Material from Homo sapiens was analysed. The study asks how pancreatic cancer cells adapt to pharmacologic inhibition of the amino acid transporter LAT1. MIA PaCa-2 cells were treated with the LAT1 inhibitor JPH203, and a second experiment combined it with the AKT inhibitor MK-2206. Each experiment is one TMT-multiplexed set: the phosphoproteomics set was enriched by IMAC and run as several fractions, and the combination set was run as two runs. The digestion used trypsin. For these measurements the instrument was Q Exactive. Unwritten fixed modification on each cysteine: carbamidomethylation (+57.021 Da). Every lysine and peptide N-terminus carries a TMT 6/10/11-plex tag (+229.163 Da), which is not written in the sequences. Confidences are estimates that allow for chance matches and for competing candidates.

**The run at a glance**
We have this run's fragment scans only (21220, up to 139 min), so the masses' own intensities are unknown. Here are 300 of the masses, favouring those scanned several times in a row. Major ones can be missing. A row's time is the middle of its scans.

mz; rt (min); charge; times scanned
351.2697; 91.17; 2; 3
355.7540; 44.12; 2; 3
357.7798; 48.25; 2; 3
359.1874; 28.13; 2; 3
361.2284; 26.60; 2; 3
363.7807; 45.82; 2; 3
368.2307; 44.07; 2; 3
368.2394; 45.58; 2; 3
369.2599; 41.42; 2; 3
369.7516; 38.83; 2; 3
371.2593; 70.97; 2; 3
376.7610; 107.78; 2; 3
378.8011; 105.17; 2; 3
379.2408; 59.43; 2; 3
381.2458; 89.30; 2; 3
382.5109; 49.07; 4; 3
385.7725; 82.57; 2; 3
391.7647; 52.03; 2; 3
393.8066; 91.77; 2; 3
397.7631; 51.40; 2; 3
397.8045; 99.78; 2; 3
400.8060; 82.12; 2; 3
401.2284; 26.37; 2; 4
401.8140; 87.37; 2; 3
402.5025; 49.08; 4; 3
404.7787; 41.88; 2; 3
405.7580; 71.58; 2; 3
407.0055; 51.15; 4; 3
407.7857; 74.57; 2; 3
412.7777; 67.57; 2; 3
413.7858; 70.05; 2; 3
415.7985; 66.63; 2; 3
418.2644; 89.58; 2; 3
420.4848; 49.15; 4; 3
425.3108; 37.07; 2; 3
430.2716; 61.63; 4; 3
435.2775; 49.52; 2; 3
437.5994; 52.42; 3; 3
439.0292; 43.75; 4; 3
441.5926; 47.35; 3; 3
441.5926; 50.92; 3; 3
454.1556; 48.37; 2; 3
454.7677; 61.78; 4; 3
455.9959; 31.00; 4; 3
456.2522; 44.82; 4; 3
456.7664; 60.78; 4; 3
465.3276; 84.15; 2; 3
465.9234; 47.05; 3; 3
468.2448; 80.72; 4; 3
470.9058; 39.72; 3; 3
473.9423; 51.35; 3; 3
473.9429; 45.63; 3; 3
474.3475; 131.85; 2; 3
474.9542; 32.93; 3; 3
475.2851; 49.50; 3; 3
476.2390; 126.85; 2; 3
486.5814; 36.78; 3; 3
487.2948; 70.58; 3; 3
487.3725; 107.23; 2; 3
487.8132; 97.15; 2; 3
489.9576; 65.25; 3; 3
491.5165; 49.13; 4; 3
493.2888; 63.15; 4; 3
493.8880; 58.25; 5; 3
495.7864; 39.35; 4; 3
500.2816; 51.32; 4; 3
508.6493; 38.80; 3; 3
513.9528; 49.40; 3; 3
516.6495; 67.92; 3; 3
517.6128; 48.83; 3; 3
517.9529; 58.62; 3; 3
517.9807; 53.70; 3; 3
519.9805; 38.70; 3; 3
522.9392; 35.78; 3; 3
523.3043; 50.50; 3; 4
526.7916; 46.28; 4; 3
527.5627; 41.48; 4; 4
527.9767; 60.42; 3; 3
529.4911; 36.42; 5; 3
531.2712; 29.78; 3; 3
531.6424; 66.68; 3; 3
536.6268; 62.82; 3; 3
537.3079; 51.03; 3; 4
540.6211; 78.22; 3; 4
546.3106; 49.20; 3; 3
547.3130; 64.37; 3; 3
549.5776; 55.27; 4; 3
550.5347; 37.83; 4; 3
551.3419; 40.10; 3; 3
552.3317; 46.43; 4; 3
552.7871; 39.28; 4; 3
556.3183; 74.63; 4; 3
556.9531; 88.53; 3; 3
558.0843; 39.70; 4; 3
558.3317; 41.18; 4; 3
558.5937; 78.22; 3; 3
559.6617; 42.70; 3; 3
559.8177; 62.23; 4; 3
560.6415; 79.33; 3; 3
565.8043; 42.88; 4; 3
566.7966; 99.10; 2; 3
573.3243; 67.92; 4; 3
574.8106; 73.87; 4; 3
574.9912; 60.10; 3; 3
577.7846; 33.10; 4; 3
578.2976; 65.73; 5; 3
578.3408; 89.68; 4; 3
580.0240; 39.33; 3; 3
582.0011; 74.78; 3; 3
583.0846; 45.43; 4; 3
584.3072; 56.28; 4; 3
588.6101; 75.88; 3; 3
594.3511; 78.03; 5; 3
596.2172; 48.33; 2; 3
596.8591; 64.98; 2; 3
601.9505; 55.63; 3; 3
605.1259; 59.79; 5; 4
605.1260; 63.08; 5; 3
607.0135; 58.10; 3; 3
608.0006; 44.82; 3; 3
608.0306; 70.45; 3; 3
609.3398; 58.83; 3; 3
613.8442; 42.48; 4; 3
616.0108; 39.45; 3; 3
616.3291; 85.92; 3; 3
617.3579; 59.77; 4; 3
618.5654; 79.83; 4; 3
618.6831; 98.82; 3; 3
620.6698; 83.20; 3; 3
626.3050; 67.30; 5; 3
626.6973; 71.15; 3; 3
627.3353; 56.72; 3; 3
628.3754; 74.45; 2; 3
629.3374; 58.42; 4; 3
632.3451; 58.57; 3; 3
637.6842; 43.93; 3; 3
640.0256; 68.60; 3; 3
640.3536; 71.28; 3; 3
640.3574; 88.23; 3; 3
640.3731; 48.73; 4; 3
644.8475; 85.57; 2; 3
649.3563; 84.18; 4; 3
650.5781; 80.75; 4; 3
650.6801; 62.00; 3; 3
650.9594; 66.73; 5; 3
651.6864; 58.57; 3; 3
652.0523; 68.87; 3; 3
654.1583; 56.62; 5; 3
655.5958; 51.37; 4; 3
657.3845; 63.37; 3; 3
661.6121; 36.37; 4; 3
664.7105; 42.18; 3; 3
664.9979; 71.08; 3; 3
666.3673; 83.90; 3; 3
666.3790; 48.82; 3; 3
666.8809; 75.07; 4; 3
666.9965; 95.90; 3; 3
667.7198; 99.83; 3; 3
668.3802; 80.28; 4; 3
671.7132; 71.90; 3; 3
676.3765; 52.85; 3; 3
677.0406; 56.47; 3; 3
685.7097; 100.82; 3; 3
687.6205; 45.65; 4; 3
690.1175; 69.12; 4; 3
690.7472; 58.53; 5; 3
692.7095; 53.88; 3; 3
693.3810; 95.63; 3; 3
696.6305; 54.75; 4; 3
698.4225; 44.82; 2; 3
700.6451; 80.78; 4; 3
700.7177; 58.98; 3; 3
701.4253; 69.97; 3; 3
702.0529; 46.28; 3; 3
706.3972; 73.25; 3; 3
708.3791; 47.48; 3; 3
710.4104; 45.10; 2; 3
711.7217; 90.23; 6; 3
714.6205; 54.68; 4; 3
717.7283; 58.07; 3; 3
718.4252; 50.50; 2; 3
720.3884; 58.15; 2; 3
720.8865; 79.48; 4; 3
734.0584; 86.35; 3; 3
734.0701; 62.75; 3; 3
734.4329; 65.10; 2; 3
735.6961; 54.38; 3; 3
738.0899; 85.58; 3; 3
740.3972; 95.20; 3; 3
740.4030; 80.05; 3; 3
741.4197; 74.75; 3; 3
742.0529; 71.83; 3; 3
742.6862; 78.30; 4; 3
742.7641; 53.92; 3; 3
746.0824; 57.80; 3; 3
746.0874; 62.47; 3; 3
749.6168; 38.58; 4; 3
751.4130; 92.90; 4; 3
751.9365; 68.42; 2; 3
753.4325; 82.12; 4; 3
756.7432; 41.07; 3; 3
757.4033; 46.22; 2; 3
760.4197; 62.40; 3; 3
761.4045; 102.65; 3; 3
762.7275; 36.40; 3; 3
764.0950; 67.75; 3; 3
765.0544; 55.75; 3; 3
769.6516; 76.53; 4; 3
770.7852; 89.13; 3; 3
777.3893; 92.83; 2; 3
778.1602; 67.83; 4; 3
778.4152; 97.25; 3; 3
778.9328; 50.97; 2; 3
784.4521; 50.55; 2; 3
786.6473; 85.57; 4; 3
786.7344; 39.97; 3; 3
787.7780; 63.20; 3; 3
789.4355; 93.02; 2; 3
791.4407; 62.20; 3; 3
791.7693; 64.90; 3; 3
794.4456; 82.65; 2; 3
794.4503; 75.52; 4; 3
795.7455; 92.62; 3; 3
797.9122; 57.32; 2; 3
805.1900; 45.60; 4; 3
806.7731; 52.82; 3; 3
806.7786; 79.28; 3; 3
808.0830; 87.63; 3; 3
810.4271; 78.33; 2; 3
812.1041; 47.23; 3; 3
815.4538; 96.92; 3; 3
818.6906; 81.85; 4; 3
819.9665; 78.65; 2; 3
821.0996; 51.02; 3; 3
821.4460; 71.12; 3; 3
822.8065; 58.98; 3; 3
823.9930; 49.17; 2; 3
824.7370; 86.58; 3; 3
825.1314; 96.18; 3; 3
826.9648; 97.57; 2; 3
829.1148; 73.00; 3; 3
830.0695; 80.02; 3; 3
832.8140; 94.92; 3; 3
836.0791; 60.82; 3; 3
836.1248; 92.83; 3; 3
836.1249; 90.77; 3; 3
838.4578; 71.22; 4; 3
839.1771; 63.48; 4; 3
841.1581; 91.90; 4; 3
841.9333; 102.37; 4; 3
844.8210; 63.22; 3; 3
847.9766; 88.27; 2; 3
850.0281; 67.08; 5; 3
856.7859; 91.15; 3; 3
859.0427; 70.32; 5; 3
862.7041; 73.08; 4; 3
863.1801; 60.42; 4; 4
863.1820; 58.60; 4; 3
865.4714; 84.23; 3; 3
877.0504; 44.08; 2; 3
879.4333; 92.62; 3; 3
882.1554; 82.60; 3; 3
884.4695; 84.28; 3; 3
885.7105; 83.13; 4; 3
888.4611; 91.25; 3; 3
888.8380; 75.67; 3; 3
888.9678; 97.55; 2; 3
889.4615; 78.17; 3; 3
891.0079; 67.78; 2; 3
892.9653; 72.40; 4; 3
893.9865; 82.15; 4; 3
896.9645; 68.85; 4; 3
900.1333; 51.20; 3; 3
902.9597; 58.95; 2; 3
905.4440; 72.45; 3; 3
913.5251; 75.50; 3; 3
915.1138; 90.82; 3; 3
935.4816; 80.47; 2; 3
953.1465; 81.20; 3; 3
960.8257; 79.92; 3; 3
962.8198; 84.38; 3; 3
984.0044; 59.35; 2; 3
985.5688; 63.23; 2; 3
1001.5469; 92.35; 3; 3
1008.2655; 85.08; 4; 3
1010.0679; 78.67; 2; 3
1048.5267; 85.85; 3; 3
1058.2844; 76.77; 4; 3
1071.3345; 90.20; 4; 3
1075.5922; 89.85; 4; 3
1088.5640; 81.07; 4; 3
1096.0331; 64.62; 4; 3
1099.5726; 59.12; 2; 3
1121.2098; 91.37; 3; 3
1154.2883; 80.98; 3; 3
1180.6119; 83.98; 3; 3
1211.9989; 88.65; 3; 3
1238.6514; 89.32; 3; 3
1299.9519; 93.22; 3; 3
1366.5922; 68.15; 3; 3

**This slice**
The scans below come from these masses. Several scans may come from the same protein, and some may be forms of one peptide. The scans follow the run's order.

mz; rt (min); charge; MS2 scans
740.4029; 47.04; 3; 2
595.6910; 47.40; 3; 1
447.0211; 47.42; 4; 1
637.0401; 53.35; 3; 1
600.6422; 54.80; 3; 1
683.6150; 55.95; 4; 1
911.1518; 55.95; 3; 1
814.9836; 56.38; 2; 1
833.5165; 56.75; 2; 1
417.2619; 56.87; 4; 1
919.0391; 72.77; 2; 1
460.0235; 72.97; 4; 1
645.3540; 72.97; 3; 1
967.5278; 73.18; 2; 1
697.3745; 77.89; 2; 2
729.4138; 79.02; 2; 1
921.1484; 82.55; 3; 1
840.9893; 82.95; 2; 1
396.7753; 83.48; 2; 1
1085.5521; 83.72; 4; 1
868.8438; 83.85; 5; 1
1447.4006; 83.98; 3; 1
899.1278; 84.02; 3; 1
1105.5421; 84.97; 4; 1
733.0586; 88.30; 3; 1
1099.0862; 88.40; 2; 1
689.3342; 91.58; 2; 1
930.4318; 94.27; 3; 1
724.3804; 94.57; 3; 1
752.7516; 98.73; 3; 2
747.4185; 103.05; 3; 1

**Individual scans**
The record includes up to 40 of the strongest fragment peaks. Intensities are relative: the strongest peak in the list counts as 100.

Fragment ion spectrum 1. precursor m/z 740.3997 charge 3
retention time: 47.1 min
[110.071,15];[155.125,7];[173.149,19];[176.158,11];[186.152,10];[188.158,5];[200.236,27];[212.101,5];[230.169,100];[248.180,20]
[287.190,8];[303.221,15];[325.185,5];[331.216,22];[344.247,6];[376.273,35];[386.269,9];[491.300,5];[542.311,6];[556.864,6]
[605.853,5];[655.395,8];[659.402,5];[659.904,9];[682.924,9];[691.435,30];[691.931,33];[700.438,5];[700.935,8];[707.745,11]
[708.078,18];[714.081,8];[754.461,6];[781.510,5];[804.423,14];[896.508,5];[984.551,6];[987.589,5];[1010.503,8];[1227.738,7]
Top candidate: TPNLVKHS[Phospho]PSEDK
Probability: 0.90
Competing matches: none found
Source protein: ELL-associated factor 2 (EAF2, Q96CJ1)
What each peak is:
H immonium 110.07
intact tag 230.17
a1 303.22
int. PNL 325.19
b1 331.22
y1 376.27
y2 491.30
b3 542.31
b4 655.40
b8-98(2+) 659.40
precursor-98(3+) 707.75
precursor-98(3+) iso1 708.08
b5 754.46
int. PNLVK 781.51
y5 804.42
y7-98 1010.50

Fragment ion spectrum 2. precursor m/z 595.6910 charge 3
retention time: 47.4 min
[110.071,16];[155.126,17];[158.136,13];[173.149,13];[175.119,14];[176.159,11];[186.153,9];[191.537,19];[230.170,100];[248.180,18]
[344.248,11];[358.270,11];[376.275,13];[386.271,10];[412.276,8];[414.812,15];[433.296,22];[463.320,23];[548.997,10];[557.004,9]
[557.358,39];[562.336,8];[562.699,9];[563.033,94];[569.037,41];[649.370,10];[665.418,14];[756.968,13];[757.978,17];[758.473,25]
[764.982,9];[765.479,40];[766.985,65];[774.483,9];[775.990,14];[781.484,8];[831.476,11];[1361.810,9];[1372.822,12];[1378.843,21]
Top candidate: RKLS[Phospho]LSEGK
Probability: 0.99
Competing matches: none found
Source protein: Cytokine-like nuclear factor N-PAC (GLYR1, Q49A26)
What each peak is:
intact tag 230.17
y1 376.28
b1 386.27
y2 433.30
b4-98(2+) 463.32
y3 562.34
precursor-98(3+) 563.03
y4 649.37
y6-98 831.48

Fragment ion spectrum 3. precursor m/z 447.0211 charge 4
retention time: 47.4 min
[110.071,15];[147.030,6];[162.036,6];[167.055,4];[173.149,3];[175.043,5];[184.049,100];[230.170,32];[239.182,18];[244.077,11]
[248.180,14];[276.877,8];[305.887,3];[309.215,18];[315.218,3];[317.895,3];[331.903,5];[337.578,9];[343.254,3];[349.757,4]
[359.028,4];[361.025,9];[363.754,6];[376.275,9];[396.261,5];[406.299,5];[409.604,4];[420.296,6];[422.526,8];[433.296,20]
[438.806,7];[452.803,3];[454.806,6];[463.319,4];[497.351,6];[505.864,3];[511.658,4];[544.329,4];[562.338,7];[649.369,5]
Same neutral mass as scan 2, at another charge and at about the same time. Recurring here: that scan's y1, y2, y3 and y4.
Top candidate: RKLS[Phospho]LSEGK
Probability: 0.95
Competing matches: none found
Source protein: Cytokine-like nuclear factor N-PAC (GLYR1, Q49A26)
What each peak is:
intact tag 230.17
b2-17(2+) 363.75
y1 376.28
b3-17(2+) 420.30
precursor-98(4+) 422.53
y2 433.30
b4-98(2+) 463.32
y3-18 544.33
y3 562.34
y4 649.37

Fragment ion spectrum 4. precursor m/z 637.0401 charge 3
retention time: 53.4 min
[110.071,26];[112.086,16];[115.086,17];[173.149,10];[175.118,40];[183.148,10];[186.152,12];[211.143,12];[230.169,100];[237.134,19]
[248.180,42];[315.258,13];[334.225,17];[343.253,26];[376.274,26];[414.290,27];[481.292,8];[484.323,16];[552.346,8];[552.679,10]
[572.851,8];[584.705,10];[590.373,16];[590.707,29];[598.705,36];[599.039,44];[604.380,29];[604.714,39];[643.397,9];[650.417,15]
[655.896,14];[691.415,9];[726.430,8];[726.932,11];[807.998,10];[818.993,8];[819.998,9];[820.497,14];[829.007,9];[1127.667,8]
Top candidate: IAPRPAS[Phospho]GPIRPIVR
Probability: 0.85
Competing matches: anything else [0.15]
Source protein: Large ribosomal subunit protein eL13 (RPL13, P26373)
What each peak is:
R-17 immonium 112.09
y1 175.12
intact tag 230.17
a1 315.26
b4(2+) 334.23
b1 343.25
b2 414.29
b8-98(2+) 481.29
y4 484.32
y11-98(2+) 572.85
precursor-98(3+) 604.38
precursor-98(3+) iso1 604.71
b4-17 650.42

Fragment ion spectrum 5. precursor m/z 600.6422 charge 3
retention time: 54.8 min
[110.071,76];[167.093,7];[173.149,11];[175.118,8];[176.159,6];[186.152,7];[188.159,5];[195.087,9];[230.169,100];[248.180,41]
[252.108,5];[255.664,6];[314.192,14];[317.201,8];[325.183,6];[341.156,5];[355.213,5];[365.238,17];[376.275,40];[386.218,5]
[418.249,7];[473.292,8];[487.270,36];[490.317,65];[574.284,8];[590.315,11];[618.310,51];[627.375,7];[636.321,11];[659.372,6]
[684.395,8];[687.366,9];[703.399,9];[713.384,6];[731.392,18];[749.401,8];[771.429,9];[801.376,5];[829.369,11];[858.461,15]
Top candidate: STS[Phospho]MLISSGHNK
Probability: 0.95
Competing matches: none found
Source protein: DmX-like protein 1 (DMXL1, Q9Y485)
What each peak is:
H immonium 110.07
int. GH-28 167.09
int. GH 195.09
intact tag 230.17
int. HN 252.11
y3(2+) 314.19
b1 317.20
y1 376.28
y5(2+) 386.22
b2 418.25
y2-17 473.29
b3-98 487.27
y2 490.32
b4-98 618.31
y3 627.38
y4 684.40
b5-98 731.39
y5 771.43
a5 801.38
b5 829.37
y6 858.46

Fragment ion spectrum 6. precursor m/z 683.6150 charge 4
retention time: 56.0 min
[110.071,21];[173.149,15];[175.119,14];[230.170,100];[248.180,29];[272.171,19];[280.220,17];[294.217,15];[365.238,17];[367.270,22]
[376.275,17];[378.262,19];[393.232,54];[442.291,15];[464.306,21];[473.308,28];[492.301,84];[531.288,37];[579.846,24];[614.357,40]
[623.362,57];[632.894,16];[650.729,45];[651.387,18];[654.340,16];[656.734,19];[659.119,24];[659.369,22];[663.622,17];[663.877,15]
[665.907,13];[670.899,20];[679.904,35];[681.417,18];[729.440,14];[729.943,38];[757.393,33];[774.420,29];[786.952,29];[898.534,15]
Top candidate: KVS[Phospho]QSTSSLVDTSVSATSRPR
Probability: 0.80
Competing matches: KVSQSTS[Phospho]SLVDTSVSATSRPR [0.05]; KVSQSTSS[Phospho]LVDTSVSATSRPR [0.05]; KVSQS[Phospho]TSSLVDTSVSATSRPR [0.05]
Same sequence; the site is what is uncertain.
Source protein: Patatin-like phospholipase domain-containing protein 6 (PNPLA6, Q8IY17)
What each peak is (first sequence):
y1 175.12
intact tag 230.17
y2 272.17
b1(2+) 294.22
b3-98(2+) 378.26
b4-98(2+) 442.29
y10(2+) 531.29
b7-98(2+) 579.85
b8-98(2+) 623.36
precursor-98(4+) 659.12
precursor-98(4+) iso1 659.37
b9-98(2+) 679.90
b10-98(2+) 729.44
y7-17 757.39
y7 774.42
b11-98(2+) 786.95

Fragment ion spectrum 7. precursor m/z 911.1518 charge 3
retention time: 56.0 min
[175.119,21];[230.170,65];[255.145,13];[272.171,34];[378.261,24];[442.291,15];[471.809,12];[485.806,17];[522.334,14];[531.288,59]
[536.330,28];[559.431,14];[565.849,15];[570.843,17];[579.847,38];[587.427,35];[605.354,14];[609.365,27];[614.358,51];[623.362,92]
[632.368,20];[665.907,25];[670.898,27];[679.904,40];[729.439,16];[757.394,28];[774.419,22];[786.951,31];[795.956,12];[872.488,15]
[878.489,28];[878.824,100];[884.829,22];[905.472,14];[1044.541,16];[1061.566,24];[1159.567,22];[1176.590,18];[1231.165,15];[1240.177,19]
Top candidate: KVS[Phospho]QSTSSLVDTSVSATSRPR
Probability: 0.80
Competing matches: KVSQS[Phospho]TSSLVDTSVSATSRPR [0.10]
Same sequence; the site is what is uncertain.
Source protein: Patatin-like phospholipase domain-containing protein 6 (PNPLA6, Q8IY17)
What each peak is (first sequence):
y1 175.12
intact tag 230.17
y2-17 255.15
y2 272.17
b3-98(2+) 378.26
b4-98(2+) 442.29
b5-98(2+) 485.81
y10(2+) 531.29
b6-98(2+) 536.33
a1 559.43
b7-98(2+) 579.85
b1 587.43
b8-98(2+) 623.36
b9-98(2+) 679.90
b10-98(2+) 729.44
y7-17 757.39
y7 774.42
b11-98(2+) 786.95
precursor-98(3+) 878.49
precursor-17(3+) 905.47
y10-17 1044.54
y10 1061.57
y11-17 1159.57
y11 1176.59

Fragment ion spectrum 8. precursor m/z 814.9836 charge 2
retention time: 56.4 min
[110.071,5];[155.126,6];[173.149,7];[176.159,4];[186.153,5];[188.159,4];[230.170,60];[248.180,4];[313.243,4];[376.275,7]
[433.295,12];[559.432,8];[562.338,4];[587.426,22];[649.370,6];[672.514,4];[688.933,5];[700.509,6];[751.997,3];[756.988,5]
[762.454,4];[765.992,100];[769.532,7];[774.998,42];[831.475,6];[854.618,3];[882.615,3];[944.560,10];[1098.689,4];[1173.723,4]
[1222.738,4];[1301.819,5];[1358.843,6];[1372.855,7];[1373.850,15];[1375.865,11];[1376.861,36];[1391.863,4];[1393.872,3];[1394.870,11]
Against scan 2, the neutral mass is about 156.10 Da lighter. Shared peaks include that scan's y1, y2, y3 and y4.
Top candidate: KLS[Phospho]LSEGK
Probability: 0.99
Competing matches: none found
Source protein: Cytokine-like nuclear factor N-PAC (GLYR1, Q49A26)
What each peak is:
intact tag 230.17
y1 376.28
y2 433.30
a1 559.43
y3 562.34
b1 587.43
y4 649.37
a2 672.51
b2 700.51
y5 762.45
precursor-98(2+) 765.99
b3-98 769.53
y6-98 831.48
b4-98 882.62
y7-98 944.56
b6-98 1098.69

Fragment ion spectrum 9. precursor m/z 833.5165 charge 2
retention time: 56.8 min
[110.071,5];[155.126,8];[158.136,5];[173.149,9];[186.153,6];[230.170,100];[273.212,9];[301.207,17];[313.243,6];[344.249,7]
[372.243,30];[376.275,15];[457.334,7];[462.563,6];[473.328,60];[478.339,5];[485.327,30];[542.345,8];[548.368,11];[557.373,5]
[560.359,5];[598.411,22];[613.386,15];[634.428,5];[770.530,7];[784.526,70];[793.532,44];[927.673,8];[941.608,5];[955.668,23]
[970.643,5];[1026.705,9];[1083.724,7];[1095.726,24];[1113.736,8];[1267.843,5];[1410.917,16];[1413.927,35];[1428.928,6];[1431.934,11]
Top candidate: AALLKAS[Phospho]PK
Probability: 0.99
Competing matches: none found
Source protein: Large ribosomal subunit protein eL14 (RPL14, P50914)
What each peak is:
intact tag 230.17
a1 273.21
b1 301.21
a2 344.25
b2 372.24
y1 376.28
a3 457.33
y2 473.33
b5(2+) 478.34
b3 485.33
y3-98 542.35
b7-98(2+) 548.37
b4 598.41
y4-98 613.39
y8-98(2+) 634.43
precursor-98(2+) 784.53
a5 927.67
b5 955.67
y5-98 970.64
b6 1026.71
y6-98 1083.72
b7-98 1095.73
y8-98 1267.84

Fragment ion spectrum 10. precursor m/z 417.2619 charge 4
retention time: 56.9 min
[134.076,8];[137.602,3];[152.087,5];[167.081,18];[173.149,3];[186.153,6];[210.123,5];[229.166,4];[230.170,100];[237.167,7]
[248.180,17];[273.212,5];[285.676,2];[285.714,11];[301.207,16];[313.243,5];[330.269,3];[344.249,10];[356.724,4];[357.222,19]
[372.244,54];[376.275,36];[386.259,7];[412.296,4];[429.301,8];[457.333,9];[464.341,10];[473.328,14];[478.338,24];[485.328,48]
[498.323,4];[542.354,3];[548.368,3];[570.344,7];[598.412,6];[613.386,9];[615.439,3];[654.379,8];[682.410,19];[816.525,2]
Same neutral mass as scan 9, in a different charge state and at about the same time. Recurring here: that scan's b1, b2, b3, b4, b5(2+), y1 and y2.
Top candidate: AALLKAS[Phospho]PK
Probability: 0.99
Competing matches: none found
Source protein: Large ribosomal subunit protein eL14 (RPL14, P50914)
What each peak is:
intact tag 230.17
y2(2+) 237.17
a1 273.21
b1 301.21
a2 344.25
b2 372.24
y1 376.28
int. KA 429.30
a3 457.33
y2 473.33
b5(2+) 478.34
b3 485.33
y3-98 542.35
b7-98(2+) 548.37
b4 598.41
y4-98 613.39

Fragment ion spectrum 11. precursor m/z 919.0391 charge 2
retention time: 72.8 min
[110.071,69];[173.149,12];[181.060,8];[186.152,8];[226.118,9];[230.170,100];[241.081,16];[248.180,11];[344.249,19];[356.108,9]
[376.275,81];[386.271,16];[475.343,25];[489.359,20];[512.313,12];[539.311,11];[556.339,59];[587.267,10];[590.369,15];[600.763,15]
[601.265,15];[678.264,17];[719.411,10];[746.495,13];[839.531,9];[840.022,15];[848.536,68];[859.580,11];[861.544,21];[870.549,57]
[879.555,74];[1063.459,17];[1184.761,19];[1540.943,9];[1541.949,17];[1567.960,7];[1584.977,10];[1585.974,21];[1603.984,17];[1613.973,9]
Top candidate: RTS[Phospho]PQVLGSILK
Probability: 0.85
Competing matches: RT[Phospho]SPQVLGSILK [0.15]
Same sequence; the site is what is uncertain.
Source protein: FMR1-interacting protein NUFIP2 (NUFIP2, Q7Z417)
What each peak is (first sequence):
intact tag 230.17
y1 376.28
b1 386.27
y2 489.36
b3-98 556.34
y5 746.50
y6 859.58

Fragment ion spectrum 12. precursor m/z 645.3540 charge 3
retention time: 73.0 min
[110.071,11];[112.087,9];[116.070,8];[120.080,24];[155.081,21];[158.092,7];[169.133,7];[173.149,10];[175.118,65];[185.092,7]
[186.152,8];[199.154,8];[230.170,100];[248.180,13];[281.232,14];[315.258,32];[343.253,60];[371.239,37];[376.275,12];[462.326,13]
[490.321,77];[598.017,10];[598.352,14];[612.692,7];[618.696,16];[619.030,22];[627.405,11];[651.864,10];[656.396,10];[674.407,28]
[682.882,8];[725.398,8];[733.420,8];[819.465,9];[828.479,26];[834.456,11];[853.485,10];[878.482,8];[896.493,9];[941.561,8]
Top candidate: LFPSPGLPTRTS[Phospho]PVR
Probability: 0.85
Competing matches: LFPSPGLPTRT[Phospho]SPVR [0.05]; LFPSPGLPT[Phospho]RTSPVR [0.05]
Same sequence; the site is what is uncertain.
Source protein: Patatin-like phospholipase domain-containing protein 6 (PNPLA6, Q8IY17)
What each peak is (first sequence):
R-17 immonium 112.09
F immonium 120.08
int. PG 155.08
y1-17 158.09
y1 175.12
int. PS 185.09
intact tag 230.17
a1 315.26
b1 343.25
y3 371.24
a2 462.33
b2 490.32
precursor-98(3+) 612.69
b4-18 656.40
b4 674.41
b12-98(2+) 733.42
b6 828.48
b7 941.56

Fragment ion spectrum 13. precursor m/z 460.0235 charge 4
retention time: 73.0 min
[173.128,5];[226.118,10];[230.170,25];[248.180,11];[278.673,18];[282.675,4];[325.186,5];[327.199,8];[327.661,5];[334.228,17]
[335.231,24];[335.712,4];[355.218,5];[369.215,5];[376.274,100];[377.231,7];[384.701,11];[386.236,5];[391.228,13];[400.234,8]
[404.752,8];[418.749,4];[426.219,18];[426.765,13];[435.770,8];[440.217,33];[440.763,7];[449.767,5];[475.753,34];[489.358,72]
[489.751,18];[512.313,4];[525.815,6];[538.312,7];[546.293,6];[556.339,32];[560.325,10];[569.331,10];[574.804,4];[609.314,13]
Top candidate: RTS[Phospho]PQVLGSILK
Probability: 0.85
Competing matches: RT[Phospho]SPQVLGSILK [0.15]
Same sequence; the site is what is uncertain.
Source protein: FMR1-interacting protein NUFIP2 (NUFIP2, Q7Z417)
What each peak is (first sequence):
int. PQ 226.12
intact tag 230.17
b3-98(2+) 278.67
int. PQV 325.19
b4-98(2+) 327.20
b3(2+) 327.66
y1 376.27
b5-98(2+) 391.23
b5(2+) 440.22
b6-98(2+) 440.76
y2 489.36
b6(2+) 489.75
b8-98(2+) 525.82
b7(2+) 546.29
b3-98 556.34
b9-98(2+) 569.33
b8(2+) 574.80
b9-18(2+) 609.31

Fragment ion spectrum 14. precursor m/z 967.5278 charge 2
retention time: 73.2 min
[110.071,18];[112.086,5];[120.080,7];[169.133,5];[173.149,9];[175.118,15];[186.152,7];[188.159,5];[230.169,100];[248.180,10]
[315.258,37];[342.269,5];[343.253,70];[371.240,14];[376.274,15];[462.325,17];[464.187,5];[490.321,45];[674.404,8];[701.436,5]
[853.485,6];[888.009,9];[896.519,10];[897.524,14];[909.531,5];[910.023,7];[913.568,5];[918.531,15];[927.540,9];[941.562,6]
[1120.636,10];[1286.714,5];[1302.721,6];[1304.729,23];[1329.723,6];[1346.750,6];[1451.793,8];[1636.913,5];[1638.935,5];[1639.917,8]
The same neutral mass as scan 12, in a different charge state and at about the same time. Shared peaks include scan 12's b1, b2, b4, b7, y1 and y3.
Top candidate: LFPSPGLPTRTS[Phospho]PVR
Probability: 0.65
Competing matches: LFPSPGLPT[Phospho]RTSPVR [0.15]; LFPSPGLPTRT[Phospho]SPVR [0.10]
Same sequence; the site is what is uncertain.
Source protein: Patatin-like phospholipase domain-containing protein 6 (PNPLA6, Q8IY17)
What each peak is (first sequence):
R-17 immonium 112.09
F immonium 120.08
y1 175.12
intact tag 230.17
a1 315.26
b1 343.25
y3 371.24
a2 462.33
b2 490.32
b4 674.40
a7 913.57
precursor-98(2+) 918.53
b7 941.56
y13-98 1346.75

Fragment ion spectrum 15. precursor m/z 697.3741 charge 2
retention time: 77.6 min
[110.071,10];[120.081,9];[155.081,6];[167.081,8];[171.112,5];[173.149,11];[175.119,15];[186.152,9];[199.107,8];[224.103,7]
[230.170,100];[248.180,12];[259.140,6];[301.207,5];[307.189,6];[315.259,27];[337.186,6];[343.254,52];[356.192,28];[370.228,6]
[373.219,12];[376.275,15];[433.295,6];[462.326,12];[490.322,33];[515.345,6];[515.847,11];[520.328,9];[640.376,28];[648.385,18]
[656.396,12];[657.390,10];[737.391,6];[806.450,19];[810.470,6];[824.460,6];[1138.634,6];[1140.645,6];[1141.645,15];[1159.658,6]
Compared with scan 12, the neutral mass is about 540.31 Da lighter. Shared peaks include that scan's b1, b2 and y1.
Top candidate: LFPS[Phospho]PGLPTR
Probability: 0.99
Competing matches: none found
Source protein: Patatin-like phospholipase domain-containing protein 6 (PNPLA6, Q8IY17)
What each peak is:
F immonium 120.08
int. PG 155.08
int. GL 171.11
y1 175.12
int. PT 199.11
intact tag 230.17
y2-17 259.14
a1 315.26
b1 343.25
y3-17 356.19
y3 373.22
a2 462.33
b2 490.32
y6 640.38
precursor-98(2+) 648.39
b4-98 656.40
y8-98 806.45
b6-98 810.47

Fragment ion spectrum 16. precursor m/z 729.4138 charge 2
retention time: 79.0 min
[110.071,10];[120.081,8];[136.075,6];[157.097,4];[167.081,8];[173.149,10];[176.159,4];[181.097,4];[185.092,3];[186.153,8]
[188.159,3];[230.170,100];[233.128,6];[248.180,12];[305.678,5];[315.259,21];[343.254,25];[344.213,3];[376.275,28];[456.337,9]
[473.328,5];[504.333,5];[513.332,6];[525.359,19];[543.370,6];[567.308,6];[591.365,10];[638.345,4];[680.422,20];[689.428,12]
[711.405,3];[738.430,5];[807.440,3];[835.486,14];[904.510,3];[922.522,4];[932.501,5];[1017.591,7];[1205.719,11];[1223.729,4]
Top candidate: ILS[Phospho]PFSQK
Probability: 0.99
Competing matches: none found
Source protein: DmX-like protein 1 (DMXL1, Q9Y485)
What each peak is:
F immonium 120.08
intact tag 230.17
a1 315.26
b1 343.25
y1 376.28
b2 456.34
y2 504.33
b3-98 525.36
y3 591.37
precursor-98(2+) 680.42
y4 738.43
y5 835.49
y6-98 904.51
y7-98 1017.59

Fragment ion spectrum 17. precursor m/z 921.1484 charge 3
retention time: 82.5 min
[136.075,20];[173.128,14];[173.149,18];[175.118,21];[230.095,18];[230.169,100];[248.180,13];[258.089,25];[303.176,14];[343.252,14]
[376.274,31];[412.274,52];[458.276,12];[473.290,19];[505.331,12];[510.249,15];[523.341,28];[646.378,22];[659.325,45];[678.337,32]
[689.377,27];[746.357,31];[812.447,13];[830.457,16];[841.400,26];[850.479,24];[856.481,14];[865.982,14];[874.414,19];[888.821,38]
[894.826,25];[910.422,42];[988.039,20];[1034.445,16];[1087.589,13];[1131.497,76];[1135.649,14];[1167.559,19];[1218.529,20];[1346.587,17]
Top candidate: S[Phospho]LES[Phospho]PLSSGKVSPESIRTLR
Probability: 0.25
Competing matches: S[Phospho]LESPLSSGKVS[Phospho]PESIRTLR [0.10]; S[Phospho]LESPLSSGKVSPES[Phospho]IRTLR [0.10]; S[Phospho]LESPLSSGKVSPESIRT[Phospho]LR [0.05]; anything else [0.50]
Same sequence; the site is what is uncertain.
Source protein: Protein turtle homolog B (IGSF9B, Q9UPX0), if the peptide is right
What each peak is (first sequence):
y1 175.12
intact tag 230.17
b2-98 412.27
b2 510.25

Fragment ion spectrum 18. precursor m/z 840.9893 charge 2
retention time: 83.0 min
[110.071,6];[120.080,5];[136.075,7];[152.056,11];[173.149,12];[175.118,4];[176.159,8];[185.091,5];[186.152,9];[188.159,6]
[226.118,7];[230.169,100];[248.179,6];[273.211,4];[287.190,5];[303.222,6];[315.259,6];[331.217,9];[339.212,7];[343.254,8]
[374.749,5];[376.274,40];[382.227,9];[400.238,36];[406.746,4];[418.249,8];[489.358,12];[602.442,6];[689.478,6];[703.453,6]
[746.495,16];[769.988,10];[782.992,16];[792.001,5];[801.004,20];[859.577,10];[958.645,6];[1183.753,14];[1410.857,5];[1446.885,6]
Against scan 11, this peptide measures about 156.10 Da lighter. Recurring here: scan 11's y1, y2, y5 and y6.
Top candidate: TS[Phospho]PQVLGSILK
Probability: 0.99
Competing matches: none found
Source protein: FMR1-interacting protein NUFIP2 (NUFIP2, Q7Z417)
What each peak is:
intact tag 230.17
a1 303.22
b1 331.22
y1 376.27
b2-98 400.24
y2 489.36
y3 602.44
y4 689.48
y5 746.50
precursor-98(2+) 792.00
y6 859.58
y7 958.65
y9 1183.75

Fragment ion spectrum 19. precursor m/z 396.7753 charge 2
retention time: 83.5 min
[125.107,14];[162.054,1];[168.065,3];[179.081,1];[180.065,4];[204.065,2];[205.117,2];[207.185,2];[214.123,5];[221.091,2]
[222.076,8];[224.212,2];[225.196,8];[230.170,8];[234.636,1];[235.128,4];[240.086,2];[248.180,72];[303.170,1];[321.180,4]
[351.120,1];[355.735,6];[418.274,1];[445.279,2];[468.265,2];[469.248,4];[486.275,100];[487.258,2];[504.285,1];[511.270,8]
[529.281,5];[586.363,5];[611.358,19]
Top candidate: unknown

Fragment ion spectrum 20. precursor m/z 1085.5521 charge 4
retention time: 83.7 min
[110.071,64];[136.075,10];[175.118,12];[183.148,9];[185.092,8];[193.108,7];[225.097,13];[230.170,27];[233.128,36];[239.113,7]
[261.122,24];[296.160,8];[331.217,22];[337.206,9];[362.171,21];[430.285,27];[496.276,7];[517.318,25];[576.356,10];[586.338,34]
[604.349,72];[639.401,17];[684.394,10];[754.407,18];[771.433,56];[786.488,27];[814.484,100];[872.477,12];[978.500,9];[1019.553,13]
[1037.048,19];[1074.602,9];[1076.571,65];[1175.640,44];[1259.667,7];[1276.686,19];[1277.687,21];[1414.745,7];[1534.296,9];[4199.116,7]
Top candidate: TVSSPIPYT[Phospho]PSPSSSRPISPGLSYASHTVGFTPPTSLTR
Probability: 0.25
Competing matches: TVSSPIPYTPS[Phospho]PSSSRPISPGLSYASHTVGFTPPTSLTR [0.20]; TVSSPIPYTPSPSSSRPIS[Phospho]PGLSYASHTVGFTPPTSLTR [0.20]; TVSSPIPYTPSPSSS[Phospho]RPISPGLSYASHTVGFTPPTSLTR [0.05]; anything else [0.30]
Same sequence; the site is what is uncertain.
Source protein: Coiled-coil domain-containing protein 6 (CCDC6, Q16204), if the peptide is right
What each peak is (first sequence):
H immonium 110.07
Y immonium 136.08
y1 175.12
int. SP 185.09
int. SH 225.10
intact tag 230.17
int. PY-28 233.13
int. HT 239.11
int. PY 261.12
int. TPP 296.16
b1 331.22
b2 430.29
int. PPTSL 496.28
b3 517.32
a4 576.36
b4-18 586.34
b4 604.35
y7-17 754.41
y7 771.43
a6 786.49
b6 814.48
y8 872.48
y9 1019.55
b8 1074.60
y10 1076.57
y11 1175.64
y12 1276.69
y12 iso1 1277.69
b26-98(2+) 1414.75

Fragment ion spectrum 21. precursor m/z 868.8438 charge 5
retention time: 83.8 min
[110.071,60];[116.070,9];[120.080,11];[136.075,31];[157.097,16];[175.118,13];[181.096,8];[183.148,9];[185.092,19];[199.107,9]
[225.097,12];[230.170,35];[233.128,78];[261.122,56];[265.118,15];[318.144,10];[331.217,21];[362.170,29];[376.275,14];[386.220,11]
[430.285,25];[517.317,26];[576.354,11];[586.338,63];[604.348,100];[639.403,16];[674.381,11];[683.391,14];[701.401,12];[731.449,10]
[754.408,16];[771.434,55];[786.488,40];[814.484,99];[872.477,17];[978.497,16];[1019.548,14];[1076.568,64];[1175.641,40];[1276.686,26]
Top candidate: TVSSPIPYT[Phospho]PSPSSSRPISPGLSYASHTVGFTPPTSLTR at M+1
Probability: 0.35
Competing matches: TVSSPIPYTPS[Phospho]PSSSRPISPGLSYASHTVGFTPPTSLTR at M+1 [0.20]; TVSSPIPYTPSPSSSRPIS[Phospho]PGLSYASHTVGFTPPTSLTR at M+1 [0.15]; anything else [0.30]
Same sequence; the site is what is uncertain.
Source protein: Coiled-coil domain-containing protein 6 (CCDC6, Q16204), if the peptide is right
What each peak is (first sequence):
H immonium 110.07
F immonium 120.08
Y immonium 136.08
int. VG 157.10
y1 175.12
int. TP-18 181.10
int. SP 185.09
int. TP 199.11
int. SH 225.10
intact tag 230.17
int. PY-28 233.13
int. PY 261.12
b1 331.22
y7(2+) 386.22
b2 430.29
b3 517.32
a4 576.35
b4-18 586.34
b4 604.35
y6 674.38
b5-18 683.39
b5 701.40
y7-17 754.41
y7 771.43
a6 786.49
b6 814.48
y8 872.48
y9 1019.55
y10 1076.57
y11 1175.64
y12 1276.69

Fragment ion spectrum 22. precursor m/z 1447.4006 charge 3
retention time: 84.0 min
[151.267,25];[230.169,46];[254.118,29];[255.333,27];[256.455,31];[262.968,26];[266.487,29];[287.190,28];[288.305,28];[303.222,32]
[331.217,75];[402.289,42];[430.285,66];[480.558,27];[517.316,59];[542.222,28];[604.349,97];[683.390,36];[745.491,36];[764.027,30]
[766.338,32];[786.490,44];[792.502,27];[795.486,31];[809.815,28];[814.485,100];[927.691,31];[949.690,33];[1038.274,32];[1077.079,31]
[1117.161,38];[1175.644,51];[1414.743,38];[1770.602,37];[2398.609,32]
Top candidate: TVSSPIPYT[Phospho]PSPSSSRPISPGLSYASHTVGFTPPTSLTR at M+1
Probability: 0.20
Competing matches: TVSSPIPYTPSPSSSRPISPGLSYASHTVGFT[Phospho]PPTSLTR at M+1 [0.10]; TVSSPIPYTPSPSSSRPISPGLSYASHTVGFTPPTS[Phospho]LTR at M+1 [0.05]; TVSSPIPYTPS[Phospho]PSSSRPISPGLSYASHTVGFTPPTSLTR at M+1 [0.05]; anything else [0.60]
Same sequence; the site is what is uncertain.
Source protein: Coiled-coil domain-containing protein 6 (CCDC6, Q16204), if the peptide is right
What each peak is (first sequence):
intact tag 230.17
a1 303.22
b1 331.22
a2 402.29
b2 430.29
b3 517.32
b4 604.35
b5-18 683.39
a6 786.49
b6 814.49
b19-98(2+) 1077.08
y11 1175.64
b26-98(2+) 1414.74

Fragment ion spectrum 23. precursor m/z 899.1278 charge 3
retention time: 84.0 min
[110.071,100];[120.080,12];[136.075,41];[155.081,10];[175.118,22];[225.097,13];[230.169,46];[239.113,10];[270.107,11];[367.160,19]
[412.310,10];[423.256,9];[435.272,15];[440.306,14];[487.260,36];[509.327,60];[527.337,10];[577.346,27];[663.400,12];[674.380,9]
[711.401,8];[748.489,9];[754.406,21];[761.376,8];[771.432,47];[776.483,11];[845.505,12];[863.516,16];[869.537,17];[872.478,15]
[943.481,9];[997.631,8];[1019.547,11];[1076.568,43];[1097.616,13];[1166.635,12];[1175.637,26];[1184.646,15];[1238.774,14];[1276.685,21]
Top candidate: PIS[Phospho]PGLSYASHTVGFTPPTSLTR
Probability: 0.99
Competing matches: none found
Source protein: Coiled-coil domain-containing protein 6 (CCDC6, Q16204)
What each peak is:
H immonium 110.07
F immonium 120.08
Y immonium 136.08
int. PG 155.08
y1 175.12
int. SH 225.10
intact tag 230.17
int. HT 239.11
a2 412.31
b2 440.31
b3-98 509.33
b5-98 663.40
y6 674.38
y7-17 754.41
b5 761.38
y7 771.43
b6-98 776.48
b7-98 863.52
y8 872.48
b7-18 943.48
y9 1019.55
y10 1076.57
b9-98 1097.62
y11 1175.64
b10-98 1184.65
y12 1276.69

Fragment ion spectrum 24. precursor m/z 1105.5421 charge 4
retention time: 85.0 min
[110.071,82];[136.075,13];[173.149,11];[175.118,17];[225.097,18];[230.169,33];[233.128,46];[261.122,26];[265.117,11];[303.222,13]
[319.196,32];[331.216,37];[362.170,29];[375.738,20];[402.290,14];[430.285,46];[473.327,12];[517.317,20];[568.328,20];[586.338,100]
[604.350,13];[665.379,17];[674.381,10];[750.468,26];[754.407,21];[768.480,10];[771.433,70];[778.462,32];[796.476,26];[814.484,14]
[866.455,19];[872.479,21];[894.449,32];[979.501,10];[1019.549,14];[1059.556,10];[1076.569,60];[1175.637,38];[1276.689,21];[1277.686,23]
Top candidate: TVSSPIPYT[Phospho]PSPSSS[Phospho]RPISPGLSYASHTVGFTPPTSLTR
Probability: 0.15
Competing matches: TVSSPIPYT[Phospho]PSPSS[Phospho]SRPISPGLSYASHTVGFTPPTSLTR [0.15]; TVSS[Phospho]PIPYTPSPSSS[Phospho]RPISPGLSYASHTVGFTPPTSLTR [0.10]; TVSS[Phospho]PIPYTPSPSS[Phospho]SRPISPGLSYASHTVGFTPPTSLTR [0.10]; anything else [0.50]
Same sequence; the site is what is uncertain.
Source protein: Coiled-coil domain-containing protein 6 (CCDC6, Q16204), if the peptide is right
What each peak is (first sequence):
H immonium 110.07
Y immonium 136.08
y1 175.12
int. SH 225.10
intact tag 230.17
int. PY-28 233.13
int. PY 261.12
a1 303.22
b1 331.22
a2 402.29
b2 430.29
b3 517.32
b4-18 586.34
b4 604.35
y6 674.38
y7-17 754.41
y7 771.43
b6-18 796.48
b6 814.48
y8 872.48
y9 1019.55
y10 1076.57
y11 1175.64
y12 1276.69
y12 iso1 1277.69

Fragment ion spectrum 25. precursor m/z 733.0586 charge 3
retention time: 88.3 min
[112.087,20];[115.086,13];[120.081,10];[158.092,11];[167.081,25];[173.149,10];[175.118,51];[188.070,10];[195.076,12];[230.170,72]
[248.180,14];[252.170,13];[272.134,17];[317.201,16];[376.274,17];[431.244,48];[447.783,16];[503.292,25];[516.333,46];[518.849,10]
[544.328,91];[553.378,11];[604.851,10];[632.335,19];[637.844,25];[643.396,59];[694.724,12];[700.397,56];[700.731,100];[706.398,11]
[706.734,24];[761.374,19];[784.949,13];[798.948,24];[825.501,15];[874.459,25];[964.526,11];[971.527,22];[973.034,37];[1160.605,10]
Top candidate: SGGIVIS[Phospho]PFRLEELTNR
Probability: 0.99
Competing matches: none found
Source protein: Coiled-coil domain-containing protein 6 (CCDC6, Q16204)
What each peak is:
R-17 immonium 112.09
F immonium 120.08
y1-17 158.09
y1 175.12
intact tag 230.17
y2-17 272.13
b1 317.20
b3 431.24
y4 503.29
a4 516.33
b4 544.33
y5 632.34
y10(2+) 637.84
b5 643.40
precursor-98(3+) 700.40
precursor-98(3+) iso1 700.73
y6 761.37
b13-98(2+) 798.95
b7-98 825.50
y7 874.46
y9-17 1160.61

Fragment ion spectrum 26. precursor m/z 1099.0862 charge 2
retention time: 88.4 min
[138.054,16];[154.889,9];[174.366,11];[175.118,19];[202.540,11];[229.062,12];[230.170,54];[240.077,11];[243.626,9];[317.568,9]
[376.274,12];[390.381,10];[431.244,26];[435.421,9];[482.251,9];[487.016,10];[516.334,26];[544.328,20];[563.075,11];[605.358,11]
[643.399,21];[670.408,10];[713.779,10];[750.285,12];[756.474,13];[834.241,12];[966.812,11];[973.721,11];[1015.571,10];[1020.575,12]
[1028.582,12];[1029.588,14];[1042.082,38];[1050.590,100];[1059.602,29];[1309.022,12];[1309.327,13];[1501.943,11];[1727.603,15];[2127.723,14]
The same neutral mass as scan 25, at another charge and at about the same time. The peaks in common include scan 25's b3, b4, b5 and y1.
Top candidate: SGGIVIS[Phospho]PFRLEELTNR
Probability: 0.70
Competing matches: SGGIVISPFRLEELT[Phospho]NR [0.20]
Same sequence; the site is what is uncertain.
Source protein: Coiled-coil domain-containing protein 6 (CCDC6, Q16204)
What each peak is (first sequence):
y1 175.12
intact tag 230.17
b3 431.24
a4 516.33
b4 544.33
b5 643.40
b6 756.47

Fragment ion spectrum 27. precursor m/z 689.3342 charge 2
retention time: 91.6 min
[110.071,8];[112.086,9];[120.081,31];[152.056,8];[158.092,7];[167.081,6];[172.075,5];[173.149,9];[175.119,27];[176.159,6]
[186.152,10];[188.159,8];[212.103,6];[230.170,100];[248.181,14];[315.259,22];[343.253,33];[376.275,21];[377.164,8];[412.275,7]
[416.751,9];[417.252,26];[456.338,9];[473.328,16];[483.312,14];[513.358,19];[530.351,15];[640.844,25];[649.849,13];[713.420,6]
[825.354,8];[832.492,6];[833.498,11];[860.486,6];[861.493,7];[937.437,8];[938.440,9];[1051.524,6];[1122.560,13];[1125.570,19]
Top candidate: LLGMS[Phospho]FMNR
Probability: 0.99
Competing matches: none found
Source protein: Leucyl-cystinyl aminopeptidase (LNPEP, Q9UIQ6)
What each peak is:
R-17 immonium 112.09
F immonium 120.08
y1-17 158.09
y1 175.12
intact tag 230.17
a1 315.26
b1 343.25
b2 456.34
b3 513.36
b5-98 713.42
b6-98 860.49
b6-98 iso1 861.49
y8-98 937.44
y8-98 iso1 938.44

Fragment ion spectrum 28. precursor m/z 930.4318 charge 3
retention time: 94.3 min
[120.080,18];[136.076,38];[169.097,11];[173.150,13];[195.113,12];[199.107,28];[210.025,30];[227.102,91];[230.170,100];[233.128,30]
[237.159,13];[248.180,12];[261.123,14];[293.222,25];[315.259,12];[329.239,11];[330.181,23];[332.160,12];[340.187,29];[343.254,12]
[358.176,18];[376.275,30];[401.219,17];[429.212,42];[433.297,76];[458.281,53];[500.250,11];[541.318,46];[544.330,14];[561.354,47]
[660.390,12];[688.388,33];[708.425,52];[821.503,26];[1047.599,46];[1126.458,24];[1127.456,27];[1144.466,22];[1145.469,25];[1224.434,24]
Top candidate: unidentified

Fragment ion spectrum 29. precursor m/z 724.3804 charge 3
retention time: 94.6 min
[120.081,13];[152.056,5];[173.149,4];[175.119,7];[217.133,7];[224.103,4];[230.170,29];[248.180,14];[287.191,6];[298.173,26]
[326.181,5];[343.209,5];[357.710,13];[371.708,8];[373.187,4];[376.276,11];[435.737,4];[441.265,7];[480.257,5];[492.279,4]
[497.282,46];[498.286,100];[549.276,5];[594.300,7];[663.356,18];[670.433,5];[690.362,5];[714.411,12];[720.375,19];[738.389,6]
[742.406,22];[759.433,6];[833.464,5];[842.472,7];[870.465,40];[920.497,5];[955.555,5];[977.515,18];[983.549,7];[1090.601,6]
Top candidate: GPGGPFQLLGSLGPS[Phospho]PGPAR
Probability: 0.98
Competing matches: none found
Source protein: tRNA-splicing endonuclease subunit Sen54 (TSEN54, Q7Z6J9)
What each peak is:
F immonium 120.08
y1 175.12
intact tag 230.17
b1 287.19
y3-17 326.18
y3 343.21
int. PFQ 373.19
b3 441.27
y5-17 480.26
y5 497.28
b4 498.29
y7-98 663.36
a6 714.41
y8-98 720.38
b6 742.41
y9-98 833.46
a7 842.47
b7 870.47
y10-98 920.50
a8 955.56
y11-98 977.52
b8 983.55
y12-98 1090.60

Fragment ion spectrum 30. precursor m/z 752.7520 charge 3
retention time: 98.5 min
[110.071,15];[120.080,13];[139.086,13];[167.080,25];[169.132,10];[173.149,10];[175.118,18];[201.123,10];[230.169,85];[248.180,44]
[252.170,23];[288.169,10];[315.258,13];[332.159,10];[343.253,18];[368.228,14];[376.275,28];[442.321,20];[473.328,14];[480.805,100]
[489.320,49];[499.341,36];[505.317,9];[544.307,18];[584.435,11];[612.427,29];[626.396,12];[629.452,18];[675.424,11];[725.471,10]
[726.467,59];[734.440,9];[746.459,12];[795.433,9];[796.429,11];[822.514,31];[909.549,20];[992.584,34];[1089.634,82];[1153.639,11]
Top candidate: LVGLNLS[Phospho]PPM[Oxidation]SPVQLPLR
Probability: 0.99
Competing matches: none found
Source protein: Spindle and centriole-associated protein 1 (SPICE1, Q8N0Z3)
What each peak is:
y1 175.12
intact tag 230.17
a1 315.26
b1 343.25
y3-17 368.23
b2 442.32
b3 499.34
a4 584.44
b4 612.43
y5 626.40
y6 725.47
b5 726.47
y7 822.51
y8 909.55
y9-64 992.58
y10-64 1089.63
y10 1153.64

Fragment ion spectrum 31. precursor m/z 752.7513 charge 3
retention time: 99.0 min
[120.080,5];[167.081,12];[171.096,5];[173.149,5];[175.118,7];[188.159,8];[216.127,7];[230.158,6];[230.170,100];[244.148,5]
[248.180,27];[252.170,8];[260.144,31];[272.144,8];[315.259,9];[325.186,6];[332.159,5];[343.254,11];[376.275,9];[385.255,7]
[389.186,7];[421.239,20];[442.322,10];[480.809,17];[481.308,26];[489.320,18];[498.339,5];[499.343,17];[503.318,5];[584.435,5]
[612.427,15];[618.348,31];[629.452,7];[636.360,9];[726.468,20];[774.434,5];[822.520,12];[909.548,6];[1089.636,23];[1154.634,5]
Same precursor as scan 30. The peaks in common include scan 30's b1, b2, b3, b4, b5, y1, y7 and y8.
Top candidate: LVGLNLS[Phospho]PPM[Oxidation]SPVQLPLR
Probability: 0.98
Competing matches: none found
Source protein: Spindle and centriole-associated protein 1 (SPICE1, Q8N0Z3)
What each peak is:
y1 175.12
intact tag 230.17
a1 315.26
int. PVQ 325.19
b1 343.25
y3 385.26
b2 442.32
y4-17 481.31
y4 498.34
b3 499.34
a4 584.44
b4 612.43
b5 726.47
y7 822.52
y8 909.55
y10-64 1089.64

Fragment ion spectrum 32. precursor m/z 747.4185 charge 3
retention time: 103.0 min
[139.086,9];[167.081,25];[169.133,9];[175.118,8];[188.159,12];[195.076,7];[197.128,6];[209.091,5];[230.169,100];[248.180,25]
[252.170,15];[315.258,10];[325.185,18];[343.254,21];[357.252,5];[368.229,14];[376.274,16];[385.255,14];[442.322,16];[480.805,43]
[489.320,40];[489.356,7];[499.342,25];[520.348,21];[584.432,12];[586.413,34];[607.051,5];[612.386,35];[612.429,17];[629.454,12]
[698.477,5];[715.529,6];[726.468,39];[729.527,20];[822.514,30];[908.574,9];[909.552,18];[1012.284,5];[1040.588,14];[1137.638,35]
Against scan 31, the neutral mass is about 16.00 Da lighter. Shared peaks include that scan's b2, b3, b4, b5, y1, y3, y7 and y8.
Top candidate: LVGLNLS[Phospho]PPMSPVQLPLR
Probability: 0.99
Competing matches: none found
Source protein: Spindle and centriole-associated protein 1 (SPICE1, Q8N0Z3)
What each peak is:
y1 175.12
intact tag 230.17
a1 315.26
int. PVQ 325.19
b1 343.25
y3-17 368.23
y3 385.26
b2 442.32
b3 499.34
a4 584.43
b4 612.43
a5 698.48
b5 726.47
y7 822.51
b7-98 908.57
y8 909.55
y9 1040.59
y10 1137.64

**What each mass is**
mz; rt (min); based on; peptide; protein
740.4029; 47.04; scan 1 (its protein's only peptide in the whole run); TPNLVKHS[Phospho]PSEDK; EAF2 (rests on one peptide)
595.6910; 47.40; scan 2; RKLS[Phospho]LSEGK; GLYR1
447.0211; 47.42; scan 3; RKLS[Phospho]LSEGK; GLYR1
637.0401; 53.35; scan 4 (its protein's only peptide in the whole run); IAPRPAS[Phospho]GPIRPIVR; RPL13 (rests on one peptide)
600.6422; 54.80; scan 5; STS[Phospho]MLISSGHNK; DMXL1
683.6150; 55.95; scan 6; KVS[Phospho]QSTSSLVDTSVSATSRPR (site uncertain); PNPLA6
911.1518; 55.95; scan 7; KVS[Phospho]QSTSSLVDTSVSATSRPR (site uncertain); PNPLA6
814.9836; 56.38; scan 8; KLS[Phospho]LSEGK; GLYR1
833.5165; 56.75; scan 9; AALLKAS[Phospho]PK; RPL14
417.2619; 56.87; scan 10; AALLKAS[Phospho]PK; RPL14
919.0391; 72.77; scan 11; RTS[Phospho]PQVLGSILK (site uncertain); NUFIP2
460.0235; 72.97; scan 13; RTS[Phospho]PQVLGSILK (site uncertain); NUFIP2
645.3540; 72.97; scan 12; LFPSPGLPTRTS[Phospho]PVR (site uncertain); PNPLA6
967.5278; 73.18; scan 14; LFPSPGLPTRTS[Phospho]PVR (site uncertain); PNPLA6
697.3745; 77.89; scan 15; LFPS[Phospho]PGLPTR; PNPLA6
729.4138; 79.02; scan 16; ILS[Phospho]PFSQK; DMXL1
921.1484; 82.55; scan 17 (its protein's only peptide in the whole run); S[Phospho]LES[Phospho]PLSSGKVSPESIRTLR (only a guess); IGSF9B, if the peptide is right (rests on one peptide)
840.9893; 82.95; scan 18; TS[Phospho]PQVLGSILK; NUFIP2
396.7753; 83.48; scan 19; no label; -
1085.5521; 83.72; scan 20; TVSSPIPYT[Phospho]PSPSSSRPISPGLSYASHTVGFTPPTSLTR (only a guess); CCDC6, if the peptide is right
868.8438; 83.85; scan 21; TVSSPIPYT[Phospho]PSPSSSRPISPGLSYASHTVGFTPPTSLTR at M+1 (only a guess); CCDC6, if the peptide is right
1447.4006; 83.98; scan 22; TVSSPIPYT[Phospho]PSPSSSRPISPGLSYASHTVGFTPPTSLTR at M+1 (only a guess); CCDC6, if the peptide is right
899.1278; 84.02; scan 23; PIS[Phospho]PGLSYASHTVGFTPPTSLTR; CCDC6
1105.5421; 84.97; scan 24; TVSSPIPYT[Phospho]PSPSSS[Phospho]RPISPGLSYASHTVGFTPPTSLTR (only a guess); CCDC6, if the peptide is right
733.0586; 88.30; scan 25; SGGIVIS[Phospho]PFRLEELTNR; CCDC6
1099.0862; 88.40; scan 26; SGGIVIS[Phospho]PFRLEELTNR (site uncertain); CCDC6
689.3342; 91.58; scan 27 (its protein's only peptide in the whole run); LLGMS[Phospho]FMNR; LNPEP (rests on one peptide)
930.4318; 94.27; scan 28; no label; -
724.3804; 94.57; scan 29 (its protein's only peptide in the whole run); GPGGPFQLLGSLGPS[Phospho]PGPAR; TSEN54 (rests on one peptide)
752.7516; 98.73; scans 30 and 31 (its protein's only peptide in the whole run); LVGLNLS[Phospho]PPM[Oxidation]SPVQLPLR; SPICE1 (rests on one peptide)
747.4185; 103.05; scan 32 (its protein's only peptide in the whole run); LVGLNLS[Phospho]PPMSPVQLPLR; SPICE1 (rests on one peptide)

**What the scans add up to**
- Scans 2, 3 and 8: 2 peptides of Cytokine-like nuclear factor N-PAC (GLYR1, Q49A26). These scans cover residues 127-135 of its 553 residues.
- Scans 5 and 16: 2 peptides of DmX-like protein 1 (DMXL1, Q9Y485). These scans cover residues 572-583 and 922-929 of its 3027 residues.
- Scans 6, 7, 12, 14 and 15: 3 peptides of Patatin-like phospholipase domain-containing protein 6 (PNPLA6, Q8IY17). These scans cover residues 114-134 and 351-365 of its 1375 residues.
- Scans 11, 13 and 18: 2 peptides of FMR1-interacting protein NUFIP2 (NUFIP2, Q7Z417). These scans cover residues 570-581 of its 695 residues.
- Scans 23, 25 and 26: 2 peptides of Coiled-coil domain-containing protein 6 (CCDC6, Q16204). These scans cover residues 46-62 and 365-387 of its 474 residues. Scans 20, 21, 22 and 24 may belong here too.